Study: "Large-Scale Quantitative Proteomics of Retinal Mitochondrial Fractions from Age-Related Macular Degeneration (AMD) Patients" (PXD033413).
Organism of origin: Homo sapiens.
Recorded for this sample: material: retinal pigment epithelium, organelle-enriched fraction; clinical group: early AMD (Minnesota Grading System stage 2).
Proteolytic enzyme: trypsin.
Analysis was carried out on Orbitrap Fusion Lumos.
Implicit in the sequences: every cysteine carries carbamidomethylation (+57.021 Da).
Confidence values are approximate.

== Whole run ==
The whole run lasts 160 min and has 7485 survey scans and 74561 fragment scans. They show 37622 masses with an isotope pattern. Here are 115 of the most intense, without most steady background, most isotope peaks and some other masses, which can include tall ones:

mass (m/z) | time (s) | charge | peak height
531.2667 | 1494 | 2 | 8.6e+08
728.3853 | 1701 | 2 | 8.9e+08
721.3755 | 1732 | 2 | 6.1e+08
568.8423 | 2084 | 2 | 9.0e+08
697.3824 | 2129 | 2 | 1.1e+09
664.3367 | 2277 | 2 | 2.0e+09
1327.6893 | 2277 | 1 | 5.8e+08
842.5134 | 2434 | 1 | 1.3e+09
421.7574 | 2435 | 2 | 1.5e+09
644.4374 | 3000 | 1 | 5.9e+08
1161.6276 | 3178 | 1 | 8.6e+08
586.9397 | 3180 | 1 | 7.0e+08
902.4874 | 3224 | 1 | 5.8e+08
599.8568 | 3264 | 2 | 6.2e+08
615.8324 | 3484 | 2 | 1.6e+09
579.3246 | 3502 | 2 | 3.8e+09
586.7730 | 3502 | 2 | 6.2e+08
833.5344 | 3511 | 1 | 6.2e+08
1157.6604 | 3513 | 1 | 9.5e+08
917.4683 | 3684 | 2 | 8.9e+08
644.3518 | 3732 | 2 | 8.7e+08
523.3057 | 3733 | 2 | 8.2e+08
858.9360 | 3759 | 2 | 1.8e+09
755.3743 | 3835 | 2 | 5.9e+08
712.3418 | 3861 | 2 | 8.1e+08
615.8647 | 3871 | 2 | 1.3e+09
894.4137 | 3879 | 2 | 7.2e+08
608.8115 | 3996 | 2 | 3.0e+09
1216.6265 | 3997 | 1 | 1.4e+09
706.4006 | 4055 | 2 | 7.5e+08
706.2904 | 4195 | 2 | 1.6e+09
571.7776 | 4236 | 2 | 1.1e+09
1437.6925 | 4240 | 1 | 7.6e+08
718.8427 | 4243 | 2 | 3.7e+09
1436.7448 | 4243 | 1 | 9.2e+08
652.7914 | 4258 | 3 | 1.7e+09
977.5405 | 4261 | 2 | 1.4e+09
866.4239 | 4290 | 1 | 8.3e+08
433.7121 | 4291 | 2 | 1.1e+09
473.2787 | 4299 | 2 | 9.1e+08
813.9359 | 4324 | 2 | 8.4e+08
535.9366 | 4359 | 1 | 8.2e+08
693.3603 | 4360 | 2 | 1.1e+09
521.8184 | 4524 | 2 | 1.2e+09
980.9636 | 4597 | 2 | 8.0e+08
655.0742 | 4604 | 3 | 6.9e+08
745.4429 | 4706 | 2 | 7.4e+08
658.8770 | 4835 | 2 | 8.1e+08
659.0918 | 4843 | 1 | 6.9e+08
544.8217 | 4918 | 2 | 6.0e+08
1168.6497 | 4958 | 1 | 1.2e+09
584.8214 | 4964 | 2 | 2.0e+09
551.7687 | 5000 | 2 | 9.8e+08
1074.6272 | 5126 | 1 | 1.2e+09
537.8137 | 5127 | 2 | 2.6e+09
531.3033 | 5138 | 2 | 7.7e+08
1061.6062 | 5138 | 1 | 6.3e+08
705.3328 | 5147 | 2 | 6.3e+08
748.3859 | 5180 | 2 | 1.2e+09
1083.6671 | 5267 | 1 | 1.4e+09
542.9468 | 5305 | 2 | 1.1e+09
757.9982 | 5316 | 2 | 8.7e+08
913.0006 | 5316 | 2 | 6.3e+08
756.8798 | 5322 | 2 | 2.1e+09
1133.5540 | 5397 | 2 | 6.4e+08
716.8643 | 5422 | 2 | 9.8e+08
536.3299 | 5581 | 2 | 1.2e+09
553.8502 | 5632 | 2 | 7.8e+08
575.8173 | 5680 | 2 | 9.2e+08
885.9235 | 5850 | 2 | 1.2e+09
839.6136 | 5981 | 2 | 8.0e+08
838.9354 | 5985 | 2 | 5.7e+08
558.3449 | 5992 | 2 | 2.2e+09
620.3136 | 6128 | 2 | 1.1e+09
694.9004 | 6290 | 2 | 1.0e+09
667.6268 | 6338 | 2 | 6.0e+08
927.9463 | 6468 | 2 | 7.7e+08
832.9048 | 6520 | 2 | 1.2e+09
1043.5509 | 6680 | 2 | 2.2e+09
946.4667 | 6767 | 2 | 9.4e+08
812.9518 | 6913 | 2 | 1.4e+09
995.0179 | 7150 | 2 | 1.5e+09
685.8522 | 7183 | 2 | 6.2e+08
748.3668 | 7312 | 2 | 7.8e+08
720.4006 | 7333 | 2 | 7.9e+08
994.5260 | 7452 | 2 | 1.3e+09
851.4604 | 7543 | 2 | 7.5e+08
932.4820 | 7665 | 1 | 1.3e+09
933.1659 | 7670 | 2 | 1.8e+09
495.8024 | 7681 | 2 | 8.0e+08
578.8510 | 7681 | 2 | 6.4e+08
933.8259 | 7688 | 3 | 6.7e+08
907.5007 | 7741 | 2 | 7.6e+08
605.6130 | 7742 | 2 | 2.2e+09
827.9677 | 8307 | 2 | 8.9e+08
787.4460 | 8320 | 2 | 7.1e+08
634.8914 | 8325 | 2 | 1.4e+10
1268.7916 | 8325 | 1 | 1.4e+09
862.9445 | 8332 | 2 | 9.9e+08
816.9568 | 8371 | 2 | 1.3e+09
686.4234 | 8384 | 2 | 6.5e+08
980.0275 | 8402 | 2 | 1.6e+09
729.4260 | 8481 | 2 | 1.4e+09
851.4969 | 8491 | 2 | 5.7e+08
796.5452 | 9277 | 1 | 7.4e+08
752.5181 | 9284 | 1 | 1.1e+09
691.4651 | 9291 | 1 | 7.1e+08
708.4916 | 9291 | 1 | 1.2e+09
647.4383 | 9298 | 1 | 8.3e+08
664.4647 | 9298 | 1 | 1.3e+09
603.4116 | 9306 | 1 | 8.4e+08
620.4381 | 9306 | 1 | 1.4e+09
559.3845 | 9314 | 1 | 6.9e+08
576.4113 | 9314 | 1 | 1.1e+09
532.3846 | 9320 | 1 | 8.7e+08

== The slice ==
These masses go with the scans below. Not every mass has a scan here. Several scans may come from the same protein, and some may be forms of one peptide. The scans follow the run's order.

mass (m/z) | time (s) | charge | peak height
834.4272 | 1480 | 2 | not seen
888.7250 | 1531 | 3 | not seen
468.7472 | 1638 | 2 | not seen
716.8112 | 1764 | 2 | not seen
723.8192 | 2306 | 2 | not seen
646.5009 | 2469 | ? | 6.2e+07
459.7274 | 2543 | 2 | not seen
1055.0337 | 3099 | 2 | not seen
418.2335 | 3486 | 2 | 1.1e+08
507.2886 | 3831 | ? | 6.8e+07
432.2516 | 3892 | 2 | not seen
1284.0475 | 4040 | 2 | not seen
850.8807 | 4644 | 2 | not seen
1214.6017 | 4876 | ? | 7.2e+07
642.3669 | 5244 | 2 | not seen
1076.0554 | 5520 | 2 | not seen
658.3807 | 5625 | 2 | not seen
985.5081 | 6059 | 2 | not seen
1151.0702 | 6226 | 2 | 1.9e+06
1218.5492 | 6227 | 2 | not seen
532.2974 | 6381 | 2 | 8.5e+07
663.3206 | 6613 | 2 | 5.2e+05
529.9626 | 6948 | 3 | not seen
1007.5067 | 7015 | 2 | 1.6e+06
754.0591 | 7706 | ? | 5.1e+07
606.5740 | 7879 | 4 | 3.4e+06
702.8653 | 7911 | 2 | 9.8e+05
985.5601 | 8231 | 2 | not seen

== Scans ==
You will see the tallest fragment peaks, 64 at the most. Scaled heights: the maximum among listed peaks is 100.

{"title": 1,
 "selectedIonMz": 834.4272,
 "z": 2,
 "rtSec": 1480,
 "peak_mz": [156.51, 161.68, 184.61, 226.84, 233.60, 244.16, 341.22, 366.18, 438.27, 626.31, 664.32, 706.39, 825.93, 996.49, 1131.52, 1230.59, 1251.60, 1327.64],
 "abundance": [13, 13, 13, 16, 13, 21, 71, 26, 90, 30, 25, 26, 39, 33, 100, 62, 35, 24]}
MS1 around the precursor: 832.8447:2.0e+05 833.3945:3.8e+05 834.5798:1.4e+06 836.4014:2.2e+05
Top hit: EVHHDIREDVPPPK [90%]
Source protein: Coxsackievirus and adenovirus receptor (CXADR, P78310)
Peaks accounted for: y2 244.16 | y3 341.22 | y4 438.27 | b3 366.18 | b9 1131.52 | b10 1230.59 | b11 1327.64 | b11++ 664.32

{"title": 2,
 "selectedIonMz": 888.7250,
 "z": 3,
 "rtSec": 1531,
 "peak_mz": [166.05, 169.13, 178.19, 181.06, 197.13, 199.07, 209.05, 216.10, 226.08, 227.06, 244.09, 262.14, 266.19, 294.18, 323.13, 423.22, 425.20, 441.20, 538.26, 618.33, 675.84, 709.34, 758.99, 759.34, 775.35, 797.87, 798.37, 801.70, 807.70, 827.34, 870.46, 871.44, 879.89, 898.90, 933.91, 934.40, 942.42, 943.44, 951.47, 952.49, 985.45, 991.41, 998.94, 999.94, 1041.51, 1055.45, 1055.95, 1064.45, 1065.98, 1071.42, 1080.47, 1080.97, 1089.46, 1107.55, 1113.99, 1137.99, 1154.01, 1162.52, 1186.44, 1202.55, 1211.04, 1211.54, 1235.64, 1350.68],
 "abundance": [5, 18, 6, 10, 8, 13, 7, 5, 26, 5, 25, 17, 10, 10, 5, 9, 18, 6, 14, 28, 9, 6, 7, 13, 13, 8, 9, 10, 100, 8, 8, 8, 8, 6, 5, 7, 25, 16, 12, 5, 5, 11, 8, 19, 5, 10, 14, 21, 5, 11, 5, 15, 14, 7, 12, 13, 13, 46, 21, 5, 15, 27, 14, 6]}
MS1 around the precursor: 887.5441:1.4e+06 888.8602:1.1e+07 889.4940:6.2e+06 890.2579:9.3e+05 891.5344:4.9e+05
Top hit: ENPPVEDSSDEDDKRNQGNLYDK [99%]
Source protein: Dolichyl-diphosphooligosaccharide--protein glycosyltransferase subunit STT3B (STT3B, Q8TCJ2)
Peaks accounted for: y2 262.14 | y3 425.20 | y6 709.34 | y9 1107.55 | y10 1235.64 | y10++ 618.33 | y11 1350.68 | y11++ 675.84 | y13++ 797.87 | y15++ 898.90 | y16++ 942.42 | y17++ 999.94 | y18++ 1064.45 | y19++ 1113.99 | y20++ 1162.52 | y20+++ 775.35 | y21++ 1211.04 | y21+++ 807.70 | b2 244.09 | y16-NH3++ 933.91 | y17-NH3++ 991.41 | y18-NH3++ 1055.95 | y20-NH3++ 1154.01 | b2-H2O 226.08 | b2-NH3 227.06 | b3-H2O 323.13 | a2 216.10 | internal-PV-CO 169.13 | internal-PV 197.13 | internal-PPV 294.18 | internal-PPVE 423.22 | internal-PVED 441.20 | y13++ isotope 798.37 | y16-NH3++ isotope 934.40 | y21++ isotope 1211.54

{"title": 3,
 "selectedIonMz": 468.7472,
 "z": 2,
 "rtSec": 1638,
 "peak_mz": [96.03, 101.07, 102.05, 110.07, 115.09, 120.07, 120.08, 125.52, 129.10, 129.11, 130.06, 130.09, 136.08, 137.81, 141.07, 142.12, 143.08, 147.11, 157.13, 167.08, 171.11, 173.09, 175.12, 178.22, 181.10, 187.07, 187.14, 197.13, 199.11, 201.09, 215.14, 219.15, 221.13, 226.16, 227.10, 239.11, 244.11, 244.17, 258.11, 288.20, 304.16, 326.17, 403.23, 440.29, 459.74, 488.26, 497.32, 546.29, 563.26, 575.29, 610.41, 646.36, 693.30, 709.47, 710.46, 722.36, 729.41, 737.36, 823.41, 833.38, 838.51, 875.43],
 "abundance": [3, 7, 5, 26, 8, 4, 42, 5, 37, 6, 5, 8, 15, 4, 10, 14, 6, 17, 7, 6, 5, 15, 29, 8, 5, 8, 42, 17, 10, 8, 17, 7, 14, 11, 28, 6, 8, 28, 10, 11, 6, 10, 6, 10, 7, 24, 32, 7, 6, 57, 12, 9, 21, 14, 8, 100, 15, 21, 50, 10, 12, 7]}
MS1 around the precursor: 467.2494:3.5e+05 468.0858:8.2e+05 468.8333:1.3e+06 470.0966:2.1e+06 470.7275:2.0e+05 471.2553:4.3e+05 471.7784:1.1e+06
Top hit: ITFSGQQR [99%]
Source protein: Sortilin-related receptor (SORL1, Q92673)
Peaks accounted for: y1 175.12 | y4 488.26 | y5 575.29 | y6 722.36 | y7 823.41 | b2 215.14 | b2-H2O 197.13 | a2 187.14 | parent-H2O++ 459.74 | immonium Q 101.07 | immonium F 120.08

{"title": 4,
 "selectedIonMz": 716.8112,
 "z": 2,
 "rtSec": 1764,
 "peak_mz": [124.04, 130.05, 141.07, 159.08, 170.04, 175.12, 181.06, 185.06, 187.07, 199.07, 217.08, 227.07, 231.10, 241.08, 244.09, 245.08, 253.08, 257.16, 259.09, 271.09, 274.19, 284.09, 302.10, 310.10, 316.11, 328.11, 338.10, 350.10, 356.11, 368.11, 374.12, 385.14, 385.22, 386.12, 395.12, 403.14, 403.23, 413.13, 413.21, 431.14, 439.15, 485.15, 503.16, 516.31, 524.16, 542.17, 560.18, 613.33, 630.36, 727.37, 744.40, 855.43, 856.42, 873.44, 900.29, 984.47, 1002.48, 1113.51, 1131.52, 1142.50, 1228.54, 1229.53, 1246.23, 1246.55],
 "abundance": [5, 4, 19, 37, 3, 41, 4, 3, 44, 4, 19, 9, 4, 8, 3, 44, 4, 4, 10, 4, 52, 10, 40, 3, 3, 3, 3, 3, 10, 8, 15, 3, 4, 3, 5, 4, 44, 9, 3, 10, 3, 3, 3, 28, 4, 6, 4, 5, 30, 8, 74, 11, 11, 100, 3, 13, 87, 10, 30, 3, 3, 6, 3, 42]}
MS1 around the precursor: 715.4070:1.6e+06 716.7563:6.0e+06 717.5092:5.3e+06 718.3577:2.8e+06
Top hit: GEDEEENNLEVR [99%]
Source protein: Dolichyl-diphosphooligosaccharide--protein glycosyltransferase subunit 1 (RPN1, P04843)
Peaks accounted for: y1 175.12 | y2 274.19 | y3 403.23 | y4 516.31 | y5 630.36 | y6 744.40 | y7 873.44 | y8 1002.48 | y9 1131.52 | y10 1246.55 | b2 187.07 | b3 302.10 | b4 431.14 | b5 560.18 | y2-NH3 257.16 | y3-H2O 385.22 | y5-NH3 613.33 | y6-NH3 727.37 | y7-H2O 855.43 | y7-NH3 856.42 | y8-H2O 984.47 | y9-H2O 1113.51 | y10-H2O 1228.54 | y10-NH3 1229.53 | b3-H2O 284.09 | b4-H2O 413.13 | b5-H2O 542.17 | b8-NH3 900.29 | a2 159.08 | a4 403.14 | internal-ED-CO 217.08 | internal-ED-H2O 227.07 | internal-EE-CO 231.10 | internal-EE-H2O 241.08 | internal-EN 244.09 | internal-ED 245.08 | internal-EE 259.09 | internal-EDE-H2O 356.11 | internal-EDE 374.12 | internal-EDEE 503.16

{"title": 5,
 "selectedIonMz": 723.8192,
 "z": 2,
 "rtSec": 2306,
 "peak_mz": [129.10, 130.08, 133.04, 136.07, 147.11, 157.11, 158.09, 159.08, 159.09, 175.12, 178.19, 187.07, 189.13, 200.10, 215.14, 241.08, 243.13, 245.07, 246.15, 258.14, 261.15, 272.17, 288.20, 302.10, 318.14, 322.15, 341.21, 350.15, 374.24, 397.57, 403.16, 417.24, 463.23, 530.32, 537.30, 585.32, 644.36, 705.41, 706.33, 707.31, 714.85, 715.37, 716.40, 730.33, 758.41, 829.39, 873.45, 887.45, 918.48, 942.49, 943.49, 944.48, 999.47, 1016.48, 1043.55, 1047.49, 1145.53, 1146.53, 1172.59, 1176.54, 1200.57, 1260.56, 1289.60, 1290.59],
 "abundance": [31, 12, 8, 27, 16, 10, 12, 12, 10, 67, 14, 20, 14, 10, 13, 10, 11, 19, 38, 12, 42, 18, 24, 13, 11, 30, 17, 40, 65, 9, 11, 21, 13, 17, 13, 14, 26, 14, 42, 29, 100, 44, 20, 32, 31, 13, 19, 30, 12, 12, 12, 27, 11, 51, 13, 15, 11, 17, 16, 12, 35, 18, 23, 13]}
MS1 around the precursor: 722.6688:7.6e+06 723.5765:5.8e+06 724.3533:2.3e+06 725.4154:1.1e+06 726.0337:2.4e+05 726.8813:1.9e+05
Top hit: GEDEEENNLE[Methyl]VR [45%]; alternatively GEDEEENNLEVR[Methyl] [40%]
The peaks do not settle the modification site.
Source protein: Dolichyl-diphosphooligosaccharide--protein glycosyltransferase subunit 1 (RPN1, P04843), if the peptide is right
Fragments explained for the leading candidate: y1 175.12 | y3 417.24 | y4 530.32 | y5 644.36 | y6 758.41 | y7 887.45 | y8 1016.48 | y9 1145.53 | y10 1260.56 | b2 187.07 | b3 302.10 | y1-H2O 157.11 | y1-NH3 158.09 | y8-NH3 999.47 | a2 159.08

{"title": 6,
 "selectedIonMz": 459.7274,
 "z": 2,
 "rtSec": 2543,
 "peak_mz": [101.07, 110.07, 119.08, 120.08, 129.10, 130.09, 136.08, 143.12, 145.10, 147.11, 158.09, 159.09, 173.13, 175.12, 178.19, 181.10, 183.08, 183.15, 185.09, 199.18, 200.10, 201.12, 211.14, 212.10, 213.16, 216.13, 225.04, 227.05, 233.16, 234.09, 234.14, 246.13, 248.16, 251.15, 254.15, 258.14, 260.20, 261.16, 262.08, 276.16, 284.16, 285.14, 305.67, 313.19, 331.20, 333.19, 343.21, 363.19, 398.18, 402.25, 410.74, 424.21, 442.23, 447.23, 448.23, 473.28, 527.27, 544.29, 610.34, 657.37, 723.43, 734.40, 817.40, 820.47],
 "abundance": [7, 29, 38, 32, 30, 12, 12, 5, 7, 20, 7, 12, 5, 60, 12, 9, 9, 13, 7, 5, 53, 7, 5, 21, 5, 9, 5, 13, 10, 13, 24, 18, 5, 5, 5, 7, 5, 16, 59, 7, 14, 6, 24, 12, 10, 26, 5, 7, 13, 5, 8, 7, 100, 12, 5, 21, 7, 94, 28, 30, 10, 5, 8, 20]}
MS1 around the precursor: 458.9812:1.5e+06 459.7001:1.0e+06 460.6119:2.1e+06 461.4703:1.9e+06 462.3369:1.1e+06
Top hit: TCIPNWK [99%]
Source protein: Sortilin-related receptor (SORL1, Q92673)
Peaks accounted for: y1 147.11 | y2 333.19 | y3 447.23 | y4 544.29 | y5 657.37 | y6 817.40 | b2 262.08 | y1-H2O 129.10 | y1-NH3 130.09 | a2 234.09 | internal-PNW 398.18 | immonium W 159.09

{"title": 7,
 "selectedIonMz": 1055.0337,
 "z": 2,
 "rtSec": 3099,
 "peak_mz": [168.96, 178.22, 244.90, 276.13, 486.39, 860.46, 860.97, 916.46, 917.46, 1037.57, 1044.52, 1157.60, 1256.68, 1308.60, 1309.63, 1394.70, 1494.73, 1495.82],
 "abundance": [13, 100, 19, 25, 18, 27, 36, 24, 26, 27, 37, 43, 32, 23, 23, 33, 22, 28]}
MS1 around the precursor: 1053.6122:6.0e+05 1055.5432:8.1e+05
Top hit: unassigned

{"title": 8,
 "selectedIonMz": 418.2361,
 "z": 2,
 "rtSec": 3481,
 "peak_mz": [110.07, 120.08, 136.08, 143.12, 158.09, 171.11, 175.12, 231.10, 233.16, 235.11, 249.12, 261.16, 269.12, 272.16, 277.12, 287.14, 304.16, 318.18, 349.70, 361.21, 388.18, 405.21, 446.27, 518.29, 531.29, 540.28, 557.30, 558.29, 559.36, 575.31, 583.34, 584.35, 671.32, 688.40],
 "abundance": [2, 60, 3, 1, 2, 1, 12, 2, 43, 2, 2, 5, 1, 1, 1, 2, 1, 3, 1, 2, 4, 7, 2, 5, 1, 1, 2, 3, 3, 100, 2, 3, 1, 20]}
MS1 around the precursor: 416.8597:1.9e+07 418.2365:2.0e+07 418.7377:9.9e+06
Top hit: FLGLTER [99%]
Source protein: Epoxide hydrolase 1 (EPHX1, P07099)
Peaks accounted for: y1 175.12 | y2 304.16 | y3 405.21 | y4 518.29 | y5 575.31 | y6 688.40 | b2 261.16 | b3 318.18 | y1-NH3 158.09 | y2-NH3 287.14 | y3-NH3 388.18 | y5-H2O 557.30 | y5-NH3 558.29 | a2 233.16 | internal-LG-CO 143.12 | internal-LG 171.11 | internal-TE 231.10 | internal-GLT 272.16 | immonium F 120.08

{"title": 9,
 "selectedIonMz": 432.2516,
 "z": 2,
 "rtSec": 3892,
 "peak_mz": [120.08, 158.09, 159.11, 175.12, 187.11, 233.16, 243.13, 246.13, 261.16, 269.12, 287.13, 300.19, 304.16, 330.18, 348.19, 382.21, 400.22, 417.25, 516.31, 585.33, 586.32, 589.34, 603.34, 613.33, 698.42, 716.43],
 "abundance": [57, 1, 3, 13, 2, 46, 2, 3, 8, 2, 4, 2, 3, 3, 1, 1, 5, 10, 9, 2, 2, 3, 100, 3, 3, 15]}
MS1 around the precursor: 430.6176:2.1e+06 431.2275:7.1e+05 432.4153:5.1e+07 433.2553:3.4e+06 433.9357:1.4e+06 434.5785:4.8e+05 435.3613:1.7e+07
Top hit: FLSVLER [99%]
Source protein: Epoxide hydrolase 1 (EPHX1, P07099)
Peaks accounted for: y1 175.12 | y2 304.16 | y3 417.25 | y4 516.31 | y5 603.34 | y6 716.43 | b2 261.16 | b3 348.19 | y1-NH3 158.09 | y2-NH3 287.13 | y3-NH3 400.22 | y5-H2O 585.33 | y5-NH3 586.32 | y6-H2O 698.42 | b3-H2O 330.18 | a2 233.16 | internal-SV-CO 159.11 | internal-SV 187.11 | internal-LE 243.13 | internal-LSV 300.19 | immonium F 120.08

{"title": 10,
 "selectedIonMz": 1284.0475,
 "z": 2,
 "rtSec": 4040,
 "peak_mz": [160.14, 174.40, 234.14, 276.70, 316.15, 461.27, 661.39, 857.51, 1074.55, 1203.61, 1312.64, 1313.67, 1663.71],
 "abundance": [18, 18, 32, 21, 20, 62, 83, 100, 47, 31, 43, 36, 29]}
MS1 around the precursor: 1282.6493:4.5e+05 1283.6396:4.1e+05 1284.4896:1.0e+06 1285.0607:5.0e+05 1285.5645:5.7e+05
Top hit: SDISDQEEDEESEGCPVSINLSK [90%]
Source protein: Pericentriolar material 1 protein (PCM1, Q15154)
Peaks accounted for: y2 234.14 | y4 461.27 | y6 661.39 | y8 857.51 | y10 1074.55 | y11 1203.61 | b3 316.15

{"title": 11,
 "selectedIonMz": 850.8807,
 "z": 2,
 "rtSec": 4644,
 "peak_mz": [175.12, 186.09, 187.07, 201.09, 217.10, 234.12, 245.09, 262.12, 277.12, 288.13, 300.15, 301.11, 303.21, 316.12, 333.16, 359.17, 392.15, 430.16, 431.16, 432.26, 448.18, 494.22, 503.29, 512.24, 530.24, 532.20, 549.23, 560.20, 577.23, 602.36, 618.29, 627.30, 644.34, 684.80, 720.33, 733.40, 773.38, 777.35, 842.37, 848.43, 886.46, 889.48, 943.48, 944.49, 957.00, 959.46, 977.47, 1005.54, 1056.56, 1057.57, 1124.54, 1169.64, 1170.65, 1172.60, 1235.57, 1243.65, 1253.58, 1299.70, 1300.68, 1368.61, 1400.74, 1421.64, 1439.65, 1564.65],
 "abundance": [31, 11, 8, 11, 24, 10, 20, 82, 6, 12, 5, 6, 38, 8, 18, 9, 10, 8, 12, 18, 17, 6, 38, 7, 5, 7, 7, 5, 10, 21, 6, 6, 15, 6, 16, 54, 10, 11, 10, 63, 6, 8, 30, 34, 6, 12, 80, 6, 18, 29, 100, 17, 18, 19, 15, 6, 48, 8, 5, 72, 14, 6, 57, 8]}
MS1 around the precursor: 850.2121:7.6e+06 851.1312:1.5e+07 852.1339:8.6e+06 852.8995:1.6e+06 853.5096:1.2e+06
Top hit: FNADEFEDMVAEKR [99%]
Source protein: Large ribosomal subunit protein uL16 (RPL10, P27635)
Peaks accounted for: y1 175.12 | y2 303.21 | y3 432.26 | y4 503.29 | y5 602.36 | y6 733.40 | y7 848.43 | y8 977.47 | y9 1124.54 | y10 1253.58 | y10++ 627.30 | y11 1368.61 | y11++ 684.80 | y12 1439.65 | y12++ 720.33 | y13++ 777.35 | b2 262.12 | b3 333.16 | b4 448.18 | b5 577.23 | y8-H2O 959.46 | y10-H2O 1235.57 | y10-H2O++ 618.29 | y12-H2O 1421.64 | b2-NH3 245.09 | b4-NH3 431.16 | b5-NH3 560.20 | a2 234.12 | a5 549.23 | parent-NH3++ 842.37 | internal-NA 186.09 | internal-AD 187.07 | internal-AE 201.09 | internal-EF 277.12 | internal-VAE 300.15 | internal-NAD 301.11 | internal-DEF 392.15 | internal-NADE 430.16

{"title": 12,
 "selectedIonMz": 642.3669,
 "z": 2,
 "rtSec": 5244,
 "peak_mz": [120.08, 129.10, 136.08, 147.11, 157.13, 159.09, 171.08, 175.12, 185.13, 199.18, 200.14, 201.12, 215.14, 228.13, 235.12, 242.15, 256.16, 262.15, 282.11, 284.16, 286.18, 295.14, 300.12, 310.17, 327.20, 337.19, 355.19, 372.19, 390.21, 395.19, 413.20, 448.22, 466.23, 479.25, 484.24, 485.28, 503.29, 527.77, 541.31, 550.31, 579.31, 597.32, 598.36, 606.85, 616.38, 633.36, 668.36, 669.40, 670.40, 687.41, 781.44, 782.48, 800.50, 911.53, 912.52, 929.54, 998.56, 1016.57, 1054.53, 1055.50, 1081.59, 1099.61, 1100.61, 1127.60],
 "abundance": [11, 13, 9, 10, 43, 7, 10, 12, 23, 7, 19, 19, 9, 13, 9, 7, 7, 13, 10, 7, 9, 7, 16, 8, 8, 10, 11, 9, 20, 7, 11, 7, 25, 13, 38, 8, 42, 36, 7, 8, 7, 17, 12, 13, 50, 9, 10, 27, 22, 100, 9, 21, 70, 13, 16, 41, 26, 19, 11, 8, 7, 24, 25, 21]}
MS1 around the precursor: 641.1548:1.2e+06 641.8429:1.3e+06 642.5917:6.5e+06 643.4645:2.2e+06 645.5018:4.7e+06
Top hit: ALTS[Dehydrated]EIALLQSR [70%]; alternatively ALT[Dehydrated]SEIALLQSR [20%]
The peaks do not settle the modification site.
Source protein: Dolichyl-diphosphooligosaccharide--protein glycosyltransferase subunit 1 (RPN1, P04843)
Fragments explained for the leading candidate: y1 175.12 | y2 262.15 | y3 390.21 | y4 503.29 | y5 616.38 | y6 687.41 | y7 800.50 | y8 929.54 | y9 998.56 | y10 1099.61 | y10++ 550.31 | y11++ 606.85 | b2 185.13 | b3 286.18 | b4 355.19 | b5 484.24 | b6 597.32 | b7 668.36 | b8 781.44 | y3-H2O 372.19 | y4-H2O 485.28 | y5-H2O 598.36 | y6-H2O 669.40 | y7-H2O 782.48 | y8-H2O 911.53 | y8-NH3 912.52 | y10-H2O 1081.59 | y10-H2O++ 541.31 | b4-H2O 337.19 | b5-H2O 466.23 | b6-H2O 579.31 | a2 157.13 | a4 327.20 | parent-H2O++ 633.36 | internal-TS[Dehydrated] 171.08 | internal-LT 215.14 | internal-LQ 242.15 | internal-TS[Dehydrated]E-H2O 282.11 | internal-LTS[Dehydrated] 284.16 | internal-TS[Dehydrated]E 300.12 | internal-LTS[Dehydrated]E 413.20 | y10 isotope 1100.61

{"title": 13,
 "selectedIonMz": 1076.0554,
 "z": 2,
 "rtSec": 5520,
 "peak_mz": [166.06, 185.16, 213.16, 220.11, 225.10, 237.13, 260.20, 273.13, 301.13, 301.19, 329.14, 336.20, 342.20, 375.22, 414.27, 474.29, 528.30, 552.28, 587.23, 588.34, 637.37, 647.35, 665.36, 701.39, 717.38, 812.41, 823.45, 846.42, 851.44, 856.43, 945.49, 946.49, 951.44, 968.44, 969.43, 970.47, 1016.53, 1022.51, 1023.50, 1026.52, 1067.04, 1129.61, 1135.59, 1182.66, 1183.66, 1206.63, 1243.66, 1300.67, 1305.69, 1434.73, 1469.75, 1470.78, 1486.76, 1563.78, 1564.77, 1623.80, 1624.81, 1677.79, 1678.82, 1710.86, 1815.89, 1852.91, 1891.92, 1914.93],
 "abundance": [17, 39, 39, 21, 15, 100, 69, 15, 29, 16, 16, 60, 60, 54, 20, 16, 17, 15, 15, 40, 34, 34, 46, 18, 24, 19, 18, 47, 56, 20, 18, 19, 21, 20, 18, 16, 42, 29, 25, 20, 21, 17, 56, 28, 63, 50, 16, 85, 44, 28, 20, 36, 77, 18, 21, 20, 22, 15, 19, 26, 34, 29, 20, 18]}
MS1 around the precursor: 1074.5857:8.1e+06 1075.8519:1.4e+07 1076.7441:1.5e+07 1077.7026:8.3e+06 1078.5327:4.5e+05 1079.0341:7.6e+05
Top hit: VIEVSHWGNIAVEENVDLK [99%]
Source protein: Dolichyl-diphosphooligosaccharide--protein glycosyltransferase subunit 1 (RPN1, P04843)
Peaks accounted for: y2 260.20 | y3 375.22 | y4 474.29 | y5 588.34 | y6 717.38 | y7 846.42 | y8 945.49 | y9 1016.53 | y10 1129.61 | y11 1243.66 | y12 1300.67 | y13 1486.76 | y14 1623.80 | y14++ 812.41 | y15 1710.86 | y18++ 1026.52 | b2 213.16 | b3 342.20 | b5 528.30 | b6 665.36 | b7 851.44 | b9 1022.51 | b10 1135.59 | b11 1206.63 | b12 1305.69 | b13 1434.73 | b14 1563.78 | b17 1891.92 | b6-H2O 647.35 | a2 185.16 | a6 637.37 | a7 823.45 | internal-SH 225.10 | internal-NVD 329.14 | y8 isotope 946.49 | y14 isotope 1624.81

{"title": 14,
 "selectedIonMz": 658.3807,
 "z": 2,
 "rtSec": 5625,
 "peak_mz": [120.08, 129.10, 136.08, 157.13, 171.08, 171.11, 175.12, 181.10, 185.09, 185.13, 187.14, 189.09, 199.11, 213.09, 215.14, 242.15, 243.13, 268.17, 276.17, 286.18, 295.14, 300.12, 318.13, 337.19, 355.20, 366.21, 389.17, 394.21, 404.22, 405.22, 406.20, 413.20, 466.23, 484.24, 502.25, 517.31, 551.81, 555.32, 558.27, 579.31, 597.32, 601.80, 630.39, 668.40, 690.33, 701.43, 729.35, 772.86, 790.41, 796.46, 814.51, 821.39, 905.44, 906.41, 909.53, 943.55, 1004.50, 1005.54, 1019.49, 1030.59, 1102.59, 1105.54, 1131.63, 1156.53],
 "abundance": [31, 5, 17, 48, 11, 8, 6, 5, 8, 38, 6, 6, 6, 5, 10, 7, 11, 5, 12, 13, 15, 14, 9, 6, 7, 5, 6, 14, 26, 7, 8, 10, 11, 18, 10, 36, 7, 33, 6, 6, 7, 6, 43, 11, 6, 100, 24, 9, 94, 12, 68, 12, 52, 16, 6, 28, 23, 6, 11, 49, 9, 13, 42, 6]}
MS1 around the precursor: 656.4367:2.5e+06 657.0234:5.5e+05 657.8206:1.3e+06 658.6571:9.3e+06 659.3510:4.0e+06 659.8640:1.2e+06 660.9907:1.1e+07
Top hit: ALTSEIALLQSR[Methyl] [65%]
Source protein: Dolichyl-diphosphooligosaccharide--protein glycosyltransferase subunit 1 (RPN1, P04843), if the peptide is right
Peaks accounted for: y2 276.17 | y3 404.22 | y4 517.31 | y5 630.39 | y6 701.43 | y7 814.51 | y8 943.55 | y9 1030.59 | y10 1131.63 | b2 185.13 | b3 286.18 | b5 502.25 | b3-H2O 268.17 | b4-H2O 355.20 | b5-H2O 484.24 | b6-H2O 597.32 | a2 157.13 | internal-TS-H2O 171.08 | internal-LT-CO 187.14 | internal-TS 189.09 | internal-LT 215.14 | internal-LQ 242.15 | internal-EI 243.13 | internal-TSE-H2O 300.12 | internal-TSE 318.13

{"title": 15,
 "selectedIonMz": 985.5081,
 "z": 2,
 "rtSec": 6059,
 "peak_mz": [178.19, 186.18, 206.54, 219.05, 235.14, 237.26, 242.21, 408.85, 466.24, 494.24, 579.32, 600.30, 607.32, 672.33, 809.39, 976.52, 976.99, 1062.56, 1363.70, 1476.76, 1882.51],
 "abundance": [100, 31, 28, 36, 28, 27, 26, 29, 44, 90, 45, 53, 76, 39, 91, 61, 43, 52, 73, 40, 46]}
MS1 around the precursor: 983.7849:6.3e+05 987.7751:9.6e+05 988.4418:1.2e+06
Top hit: VEQHIQDIVVHYTFNK [90%]
Source protein: Dolichyl-diphosphooligosaccharide--protein glycosyltransferase subunit 1 (RPN1, P04843)
Peaks accounted for: y5 672.33 | y6 809.39 | y11 1363.70 | y12 1476.76 | b4 494.24 | b5 607.32 | b9 1062.56 | a4 466.24 | a5 579.32 | parent-H2O++ 976.52 | parent-NH3++ 976.99

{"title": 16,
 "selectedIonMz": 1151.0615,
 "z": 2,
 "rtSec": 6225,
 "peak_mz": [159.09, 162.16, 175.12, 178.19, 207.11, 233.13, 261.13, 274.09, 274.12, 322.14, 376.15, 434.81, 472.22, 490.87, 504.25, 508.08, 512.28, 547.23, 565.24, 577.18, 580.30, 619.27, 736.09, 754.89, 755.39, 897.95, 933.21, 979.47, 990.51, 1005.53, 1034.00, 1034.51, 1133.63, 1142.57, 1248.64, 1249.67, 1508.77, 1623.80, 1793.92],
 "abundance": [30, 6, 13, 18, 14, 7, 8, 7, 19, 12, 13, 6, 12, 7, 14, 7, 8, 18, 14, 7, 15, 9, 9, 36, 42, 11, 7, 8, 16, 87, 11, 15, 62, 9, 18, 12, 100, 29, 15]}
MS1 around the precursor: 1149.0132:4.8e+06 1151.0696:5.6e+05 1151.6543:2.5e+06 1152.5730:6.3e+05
Top hit: SFSWGIDPYDKPNTIYIER [99%]
Source protein: Sortilin-related receptor (SORL1, Q92673)
Peaks accounted for: y1 175.12 | y4 580.30 | y8 1005.53 | y9 1133.63 | y10 1248.64 | y12 1508.77 | y12++ 754.89 | y13 1623.80 | y15 1793.92 | y16++ 990.51 | y17++ 1034.00 | b3 322.14 | b5 565.24 | b5-H2O 547.23 | a2 207.11 | parent-NH3++ 1142.57 | internal-SW 274.12 | internal-DPY 376.15 | internal-WGID 472.22 | internal-PYDK 504.25 | immonium W 159.09 | y12++ isotope 755.39

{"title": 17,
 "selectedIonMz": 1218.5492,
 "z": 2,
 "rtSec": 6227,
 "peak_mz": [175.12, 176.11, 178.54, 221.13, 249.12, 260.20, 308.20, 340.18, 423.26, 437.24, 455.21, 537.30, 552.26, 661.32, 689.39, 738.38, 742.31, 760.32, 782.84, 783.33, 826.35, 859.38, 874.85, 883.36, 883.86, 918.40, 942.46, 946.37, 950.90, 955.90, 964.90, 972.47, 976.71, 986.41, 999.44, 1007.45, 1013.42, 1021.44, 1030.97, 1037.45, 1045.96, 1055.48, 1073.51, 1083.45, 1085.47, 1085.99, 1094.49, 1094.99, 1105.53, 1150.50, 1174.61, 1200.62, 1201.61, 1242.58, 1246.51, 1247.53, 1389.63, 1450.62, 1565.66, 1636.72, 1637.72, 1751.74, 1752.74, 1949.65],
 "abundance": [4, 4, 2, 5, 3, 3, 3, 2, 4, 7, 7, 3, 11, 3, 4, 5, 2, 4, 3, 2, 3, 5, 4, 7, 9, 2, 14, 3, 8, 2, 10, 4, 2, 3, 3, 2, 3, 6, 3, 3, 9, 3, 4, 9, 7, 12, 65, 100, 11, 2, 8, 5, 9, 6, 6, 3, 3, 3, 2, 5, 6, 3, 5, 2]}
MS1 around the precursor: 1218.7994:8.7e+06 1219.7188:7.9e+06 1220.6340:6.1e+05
Top hit: FTPPLEDSCFHYGFNSNYLK [99%]
Source protein: Epoxide hydrolase 1 (EPHX1, P07099)
Peaks accounted for: y2 260.20 | y3 423.26 | y4 537.30 | y6 738.38 | y8 942.46 | y9 1105.53 | y10 1242.58 | y13 1636.72 | y14 1751.74 | y17++ 1045.96 | y18++ 1094.49 | b2 249.12 | y17-NH3++ 1037.45 | y18-NH3++ 1085.99 | a2 221.13 | internal-PPL 308.20 | internal-PPLE 437.24 | internal-PLED 455.21 | internal-PPLED 552.26 | y18++ isotope 1094.99 | y13 isotope 1637.72 | y14 isotope 1752.74

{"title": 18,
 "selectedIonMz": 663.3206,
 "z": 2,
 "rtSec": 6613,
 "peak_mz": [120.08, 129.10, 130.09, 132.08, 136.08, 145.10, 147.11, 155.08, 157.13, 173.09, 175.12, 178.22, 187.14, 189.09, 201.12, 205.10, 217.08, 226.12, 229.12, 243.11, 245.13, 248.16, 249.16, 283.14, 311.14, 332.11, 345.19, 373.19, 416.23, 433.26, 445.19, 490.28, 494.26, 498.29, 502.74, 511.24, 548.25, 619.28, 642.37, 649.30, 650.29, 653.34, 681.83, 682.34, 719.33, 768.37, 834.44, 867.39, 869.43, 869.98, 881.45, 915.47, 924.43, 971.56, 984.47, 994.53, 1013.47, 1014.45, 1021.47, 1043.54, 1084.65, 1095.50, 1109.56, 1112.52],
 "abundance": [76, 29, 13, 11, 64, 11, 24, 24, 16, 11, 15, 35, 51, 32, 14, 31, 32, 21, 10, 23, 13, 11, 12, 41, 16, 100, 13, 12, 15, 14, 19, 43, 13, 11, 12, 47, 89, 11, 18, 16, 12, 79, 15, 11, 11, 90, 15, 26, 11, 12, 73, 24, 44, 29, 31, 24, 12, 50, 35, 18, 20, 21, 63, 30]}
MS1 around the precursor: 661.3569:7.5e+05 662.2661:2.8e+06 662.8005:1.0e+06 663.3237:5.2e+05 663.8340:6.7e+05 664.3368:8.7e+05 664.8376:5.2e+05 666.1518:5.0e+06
Top hit: SEDLLDYGPFR[Methyl] [40%]
Source protein: Dolichyl-diphosphooligosaccharide--protein glycosyltransferase subunit 1 (RPN1, P04843), if the peptide is right
Peaks accounted for: y3 433.26 | y4 490.28 | y5 653.34 | y6 768.37 | y7 881.45 | y8 994.53 | y9 1109.56 | b2 217.08 | b3 332.11 | b4 445.19 | y3-NH3 416.23 | a2 189.09 | immonium F 120.08 | immonium Y 136.08

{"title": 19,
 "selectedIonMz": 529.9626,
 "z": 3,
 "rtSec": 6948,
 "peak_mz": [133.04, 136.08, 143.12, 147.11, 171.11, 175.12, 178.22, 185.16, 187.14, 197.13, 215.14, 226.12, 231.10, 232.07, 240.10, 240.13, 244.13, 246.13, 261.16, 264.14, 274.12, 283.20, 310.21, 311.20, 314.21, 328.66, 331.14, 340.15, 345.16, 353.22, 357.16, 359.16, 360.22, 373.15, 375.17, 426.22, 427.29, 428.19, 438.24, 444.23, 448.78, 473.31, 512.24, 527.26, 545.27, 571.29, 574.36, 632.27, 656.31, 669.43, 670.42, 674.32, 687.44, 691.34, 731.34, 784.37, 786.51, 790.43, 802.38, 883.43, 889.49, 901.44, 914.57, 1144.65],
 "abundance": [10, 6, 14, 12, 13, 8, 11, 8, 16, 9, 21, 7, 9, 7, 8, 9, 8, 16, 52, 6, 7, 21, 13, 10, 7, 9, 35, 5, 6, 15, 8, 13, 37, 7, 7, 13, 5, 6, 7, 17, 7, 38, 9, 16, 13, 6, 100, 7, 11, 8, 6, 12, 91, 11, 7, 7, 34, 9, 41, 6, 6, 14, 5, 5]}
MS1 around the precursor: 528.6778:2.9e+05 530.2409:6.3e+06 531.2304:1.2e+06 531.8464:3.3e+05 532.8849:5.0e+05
Top hit: VACITEQVLTLVNK [99%]
Source protein: Dolichyl-diphosphooligosaccharide--protein glycosyltransferase subunit 1 (RPN1, P04843)
Peaks accounted for: y1 147.11 | y2 261.16 | y3 360.22 | y4 473.31 | y5 574.36 | y6 687.44 | y7 786.51 | y8 914.57 | y10 1144.65 | b2 171.11 | b3 331.14 | b4 444.23 | b5 545.27 | b6 674.32 | b7 802.38 | b8 901.44 | y2-NH3 244.13 | y6-H2O 669.43 | y6-NH3 670.42 | y8-H2O++ 448.78 | b5-H2O 527.26 | b6-H2O 656.31 | b7-H2O 784.37 | b8-H2O 883.43 | a2 143.12 | internal-IT-CO 187.14 | internal-IT-H2O 197.13 | internal-IT 215.14 | internal-TE 231.10 | internal-AC 232.07 | internal-CI-CO 246.13 | internal-CI 274.12 | internal-VLT 314.21 | internal-ACI 345.16 | internal-CIT-H2O 357.16 | internal-TEQ 359.16 | internal-CIT 375.17 | internal-VLTL 427.29 | immonium C(cam) 133.04

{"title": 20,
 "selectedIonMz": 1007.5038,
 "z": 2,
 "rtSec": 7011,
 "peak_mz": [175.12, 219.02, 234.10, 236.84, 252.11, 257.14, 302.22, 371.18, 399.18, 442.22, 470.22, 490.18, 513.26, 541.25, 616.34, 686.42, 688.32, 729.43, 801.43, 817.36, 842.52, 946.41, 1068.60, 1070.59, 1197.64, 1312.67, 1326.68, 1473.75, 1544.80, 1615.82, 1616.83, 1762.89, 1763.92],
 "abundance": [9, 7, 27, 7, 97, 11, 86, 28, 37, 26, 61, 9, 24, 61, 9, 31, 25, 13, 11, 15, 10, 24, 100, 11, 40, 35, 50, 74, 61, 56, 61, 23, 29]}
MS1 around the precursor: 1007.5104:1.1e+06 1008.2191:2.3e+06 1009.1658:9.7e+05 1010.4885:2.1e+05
Top hit: GGHFAAFEEPELLAQDIR[Methyl] [75%]
Source protein: Epoxide hydrolase 1 (EPHX1, P07099), if the peptide is right
Peaks accounted for: y2 302.22 | y5 616.34 | y6 729.43 | y7 842.52 | y9 1068.60 | y10 1197.64 | y11 1326.68 | y12 1473.75 | y13 1544.80 | y14 1615.82 | y15 1762.89 | b3 252.11 | b4 399.18 | b5 470.22 | b6 541.25 | b7 688.32 | b8 817.36 | b9 946.41 | b3-H2O 234.10 | a4 371.18 | a5 442.22 | a6 513.26 | y14 isotope 1616.83

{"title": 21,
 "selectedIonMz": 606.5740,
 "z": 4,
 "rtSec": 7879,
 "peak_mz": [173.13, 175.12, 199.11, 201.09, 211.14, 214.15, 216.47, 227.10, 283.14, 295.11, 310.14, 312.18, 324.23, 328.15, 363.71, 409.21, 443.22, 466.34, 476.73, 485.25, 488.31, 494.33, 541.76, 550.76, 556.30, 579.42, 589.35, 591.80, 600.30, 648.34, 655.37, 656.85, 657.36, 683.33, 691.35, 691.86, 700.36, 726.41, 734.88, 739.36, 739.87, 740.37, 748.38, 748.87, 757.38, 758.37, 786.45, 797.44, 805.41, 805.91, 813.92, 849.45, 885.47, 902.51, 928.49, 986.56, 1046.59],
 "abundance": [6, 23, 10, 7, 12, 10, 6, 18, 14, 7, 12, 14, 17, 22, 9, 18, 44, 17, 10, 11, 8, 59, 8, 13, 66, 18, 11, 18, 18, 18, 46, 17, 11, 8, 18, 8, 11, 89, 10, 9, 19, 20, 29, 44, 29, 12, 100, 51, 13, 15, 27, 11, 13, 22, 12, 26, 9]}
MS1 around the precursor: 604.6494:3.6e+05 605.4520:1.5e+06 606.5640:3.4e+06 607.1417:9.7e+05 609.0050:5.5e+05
Top hit: QINHPELHMVLSNLAAVLMHR [99%]
Source protein: Tetratricopeptide repeat protein 19, mitochondrial (TTC19, Q6DKK2)
Peaks accounted for: y1 175.12 | y2 312.18 | y3 443.22 | y4 556.30 | y5 655.37 | y6 726.41 | y6++ 363.71 | y7 797.44 | b8++ 485.25 | b9++ 550.76 | b10++ 600.30 | b11++ 656.85 | b12++ 700.36 | b13++ 757.38 | b14++ 813.92 | b15++ 849.45 | b8-NH3++ 476.73 | b9-H2O++ 541.76 | b10-NH3++ 591.80 | b11-NH3++ 648.34 | b12-H2O++ 691.35 | b13-H2O++ 748.38 | b13-NH3++ 748.87 | b14-NH3++ 805.41 | a2 214.15 | internal-PE-CO 199.11 | internal-PE 227.10 | b14-NH3++ isotope 805.91

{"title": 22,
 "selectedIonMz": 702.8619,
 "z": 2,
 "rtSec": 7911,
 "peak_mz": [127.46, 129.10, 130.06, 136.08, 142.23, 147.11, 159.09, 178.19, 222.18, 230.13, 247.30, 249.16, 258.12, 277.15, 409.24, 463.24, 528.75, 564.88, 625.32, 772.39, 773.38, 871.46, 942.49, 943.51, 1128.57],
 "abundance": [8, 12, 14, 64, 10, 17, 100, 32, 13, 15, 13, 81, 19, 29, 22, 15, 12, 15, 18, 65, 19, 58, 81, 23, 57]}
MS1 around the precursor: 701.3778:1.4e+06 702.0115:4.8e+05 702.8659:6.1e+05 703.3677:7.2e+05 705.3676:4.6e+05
Top hit: LYWAVFSEYVK [99%]
Source protein: Dihydroxyacetone phosphate acyltransferase (GNPAT, O15228)
Peaks accounted for: y1 147.11 | y3 409.24 | y5 625.32 | y6 772.39 | y7 871.46 | y8 942.49 | y9 1128.57 | b2 277.15 | b3 463.24 | y1-H2O 129.10 | a2 249.16 | internal-WA-CO 230.13 | internal-WA 258.12 | immonium Y 136.08 | immonium W 159.09

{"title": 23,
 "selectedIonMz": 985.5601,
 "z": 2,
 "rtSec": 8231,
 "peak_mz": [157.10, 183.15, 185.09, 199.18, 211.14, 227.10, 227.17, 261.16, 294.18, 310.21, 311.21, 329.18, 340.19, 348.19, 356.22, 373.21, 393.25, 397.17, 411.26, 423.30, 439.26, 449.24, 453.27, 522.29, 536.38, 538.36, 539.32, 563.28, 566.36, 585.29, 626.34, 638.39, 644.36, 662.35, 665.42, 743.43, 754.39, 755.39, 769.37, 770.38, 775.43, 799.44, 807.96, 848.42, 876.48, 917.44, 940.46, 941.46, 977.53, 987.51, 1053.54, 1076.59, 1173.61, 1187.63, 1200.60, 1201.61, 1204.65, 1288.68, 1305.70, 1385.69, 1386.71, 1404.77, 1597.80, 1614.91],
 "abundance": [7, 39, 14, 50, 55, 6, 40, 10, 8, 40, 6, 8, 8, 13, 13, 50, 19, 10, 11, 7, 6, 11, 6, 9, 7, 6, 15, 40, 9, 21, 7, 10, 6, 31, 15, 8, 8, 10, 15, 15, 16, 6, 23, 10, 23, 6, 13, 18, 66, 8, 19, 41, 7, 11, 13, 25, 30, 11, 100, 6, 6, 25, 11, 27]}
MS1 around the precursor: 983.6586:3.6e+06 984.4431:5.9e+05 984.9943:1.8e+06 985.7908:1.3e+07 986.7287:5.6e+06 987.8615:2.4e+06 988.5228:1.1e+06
Top hit: LLEPLVTQVTTLVNTSNK [90%]; alternatively LLEPLVTQVTTLVNTNSK [5%]
The evidence is split between these peptides.
Source protein: Catenin alpha-2 (CTNNA2, P26232)
Fragments explained for the leading candidate: y2 261.16 | y3 348.19 | y4 449.24 | y5 563.28 | y6 662.35 | y7 775.43 | y8 876.48 | y9 977.53 | y10 1076.59 | y11 1204.65 | y12 1305.70 | y13 1404.77 | y15 1614.91 | y15++ 807.96 | b2 227.17 | b3 356.22 | b4 453.27 | b5 566.36 | b6 665.42 | y11-NH3 1187.63 | y12-NH3 1288.68 | y15-NH3++ 799.44 | a2 199.18 | a5 538.36 | internal-PL-CO 183.15 | internal-PL 211.14 | internal-EP 227.10 | internal-PLV 310.21 | internal-VTQ 329.18 | internal-LEP 340.19 | internal-PLVT 411.26 | internal-PLVTQ 539.32

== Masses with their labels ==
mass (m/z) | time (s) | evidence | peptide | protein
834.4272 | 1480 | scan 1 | EVHHDIREDVPPPK | CXADR
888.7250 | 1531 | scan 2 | ENPPVEDSSDEDDKRNQGNLYDK | STT3B
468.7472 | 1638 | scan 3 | ITFSGQQR | SORL1
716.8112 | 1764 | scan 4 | GEDEEENNLEVR | RPN1
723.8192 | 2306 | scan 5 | GEDEEENNLE[Methyl]VR (only a guess) | RPN1, if the peptide is right
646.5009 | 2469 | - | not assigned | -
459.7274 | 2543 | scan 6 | TCIPNWK | SORL1
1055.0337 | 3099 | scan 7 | not assigned | -
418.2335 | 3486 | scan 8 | FLGLTER | EPHX1
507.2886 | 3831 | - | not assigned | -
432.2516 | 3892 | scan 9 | FLSVLER | EPHX1
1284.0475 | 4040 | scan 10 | SDISDQEEDEESEGCPVSINLSK | PCM1
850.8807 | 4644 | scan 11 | FNADEFEDMVAEKR | RPL10
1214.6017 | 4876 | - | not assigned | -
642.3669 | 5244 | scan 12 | ALTS[Dehydrated]EIALLQSR (site uncertain) | RPN1
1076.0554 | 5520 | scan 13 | VIEVSHWGNIAVEENVDLK | RPN1
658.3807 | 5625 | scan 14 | ALTSEIALLQSR[Methyl] (uncertain) | RPN1, if the peptide is right
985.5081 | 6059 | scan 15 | VEQHIQDIVVHYTFNK | RPN1
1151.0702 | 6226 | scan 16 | SFSWGIDPYDKPNTIYIER | SORL1
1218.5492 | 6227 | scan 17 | FTPPLEDSCFHYGFNSNYLK | EPHX1
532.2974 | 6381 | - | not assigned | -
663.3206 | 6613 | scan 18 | SEDLLDYGPFR[Methyl] (only a guess) | RPN1, if the peptide is right
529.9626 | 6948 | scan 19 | VACITEQVLTLVNK | RPN1
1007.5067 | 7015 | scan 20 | GGHFAAFEEPELLAQDIR[Methyl] (uncertain) | EPHX1, if the peptide is right
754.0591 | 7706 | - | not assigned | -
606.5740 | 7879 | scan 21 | QINHPELHMVLSNLAAVLMHR | TTC19
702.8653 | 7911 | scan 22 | LYWAVFSEYVK | GNPAT
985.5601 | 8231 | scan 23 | LLEPLVTQVTTLVNTSNK | CTNNA2

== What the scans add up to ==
- Scans 3, 6 and 16: 3 peptides of Sortilin-related receptor (SORL1, Q92673). These scans cover residues 250-268, 946-953 and 1483-1489 of its 2214 residues.
- Scans 4, 12, 13, 15 and 19: 5 peptides of Dolichyl-diphosphooligosaccharide--protein glycosyltransferase subunit 1 (RPN1, P04843). These scans cover residues 90-101, 233-251, 417-432, 475-488 and 525-536 of its 607 residues. Scans 5, 14 and 18 may belong here too.
- Scans 8, 9 and 17: 3 peptides of Epoxide hydrolase 1 (EPHX1, P07099). These scans cover residues 72-91, 271-277 and 448-454 of its 455 residues. Scan 20 may belong here too.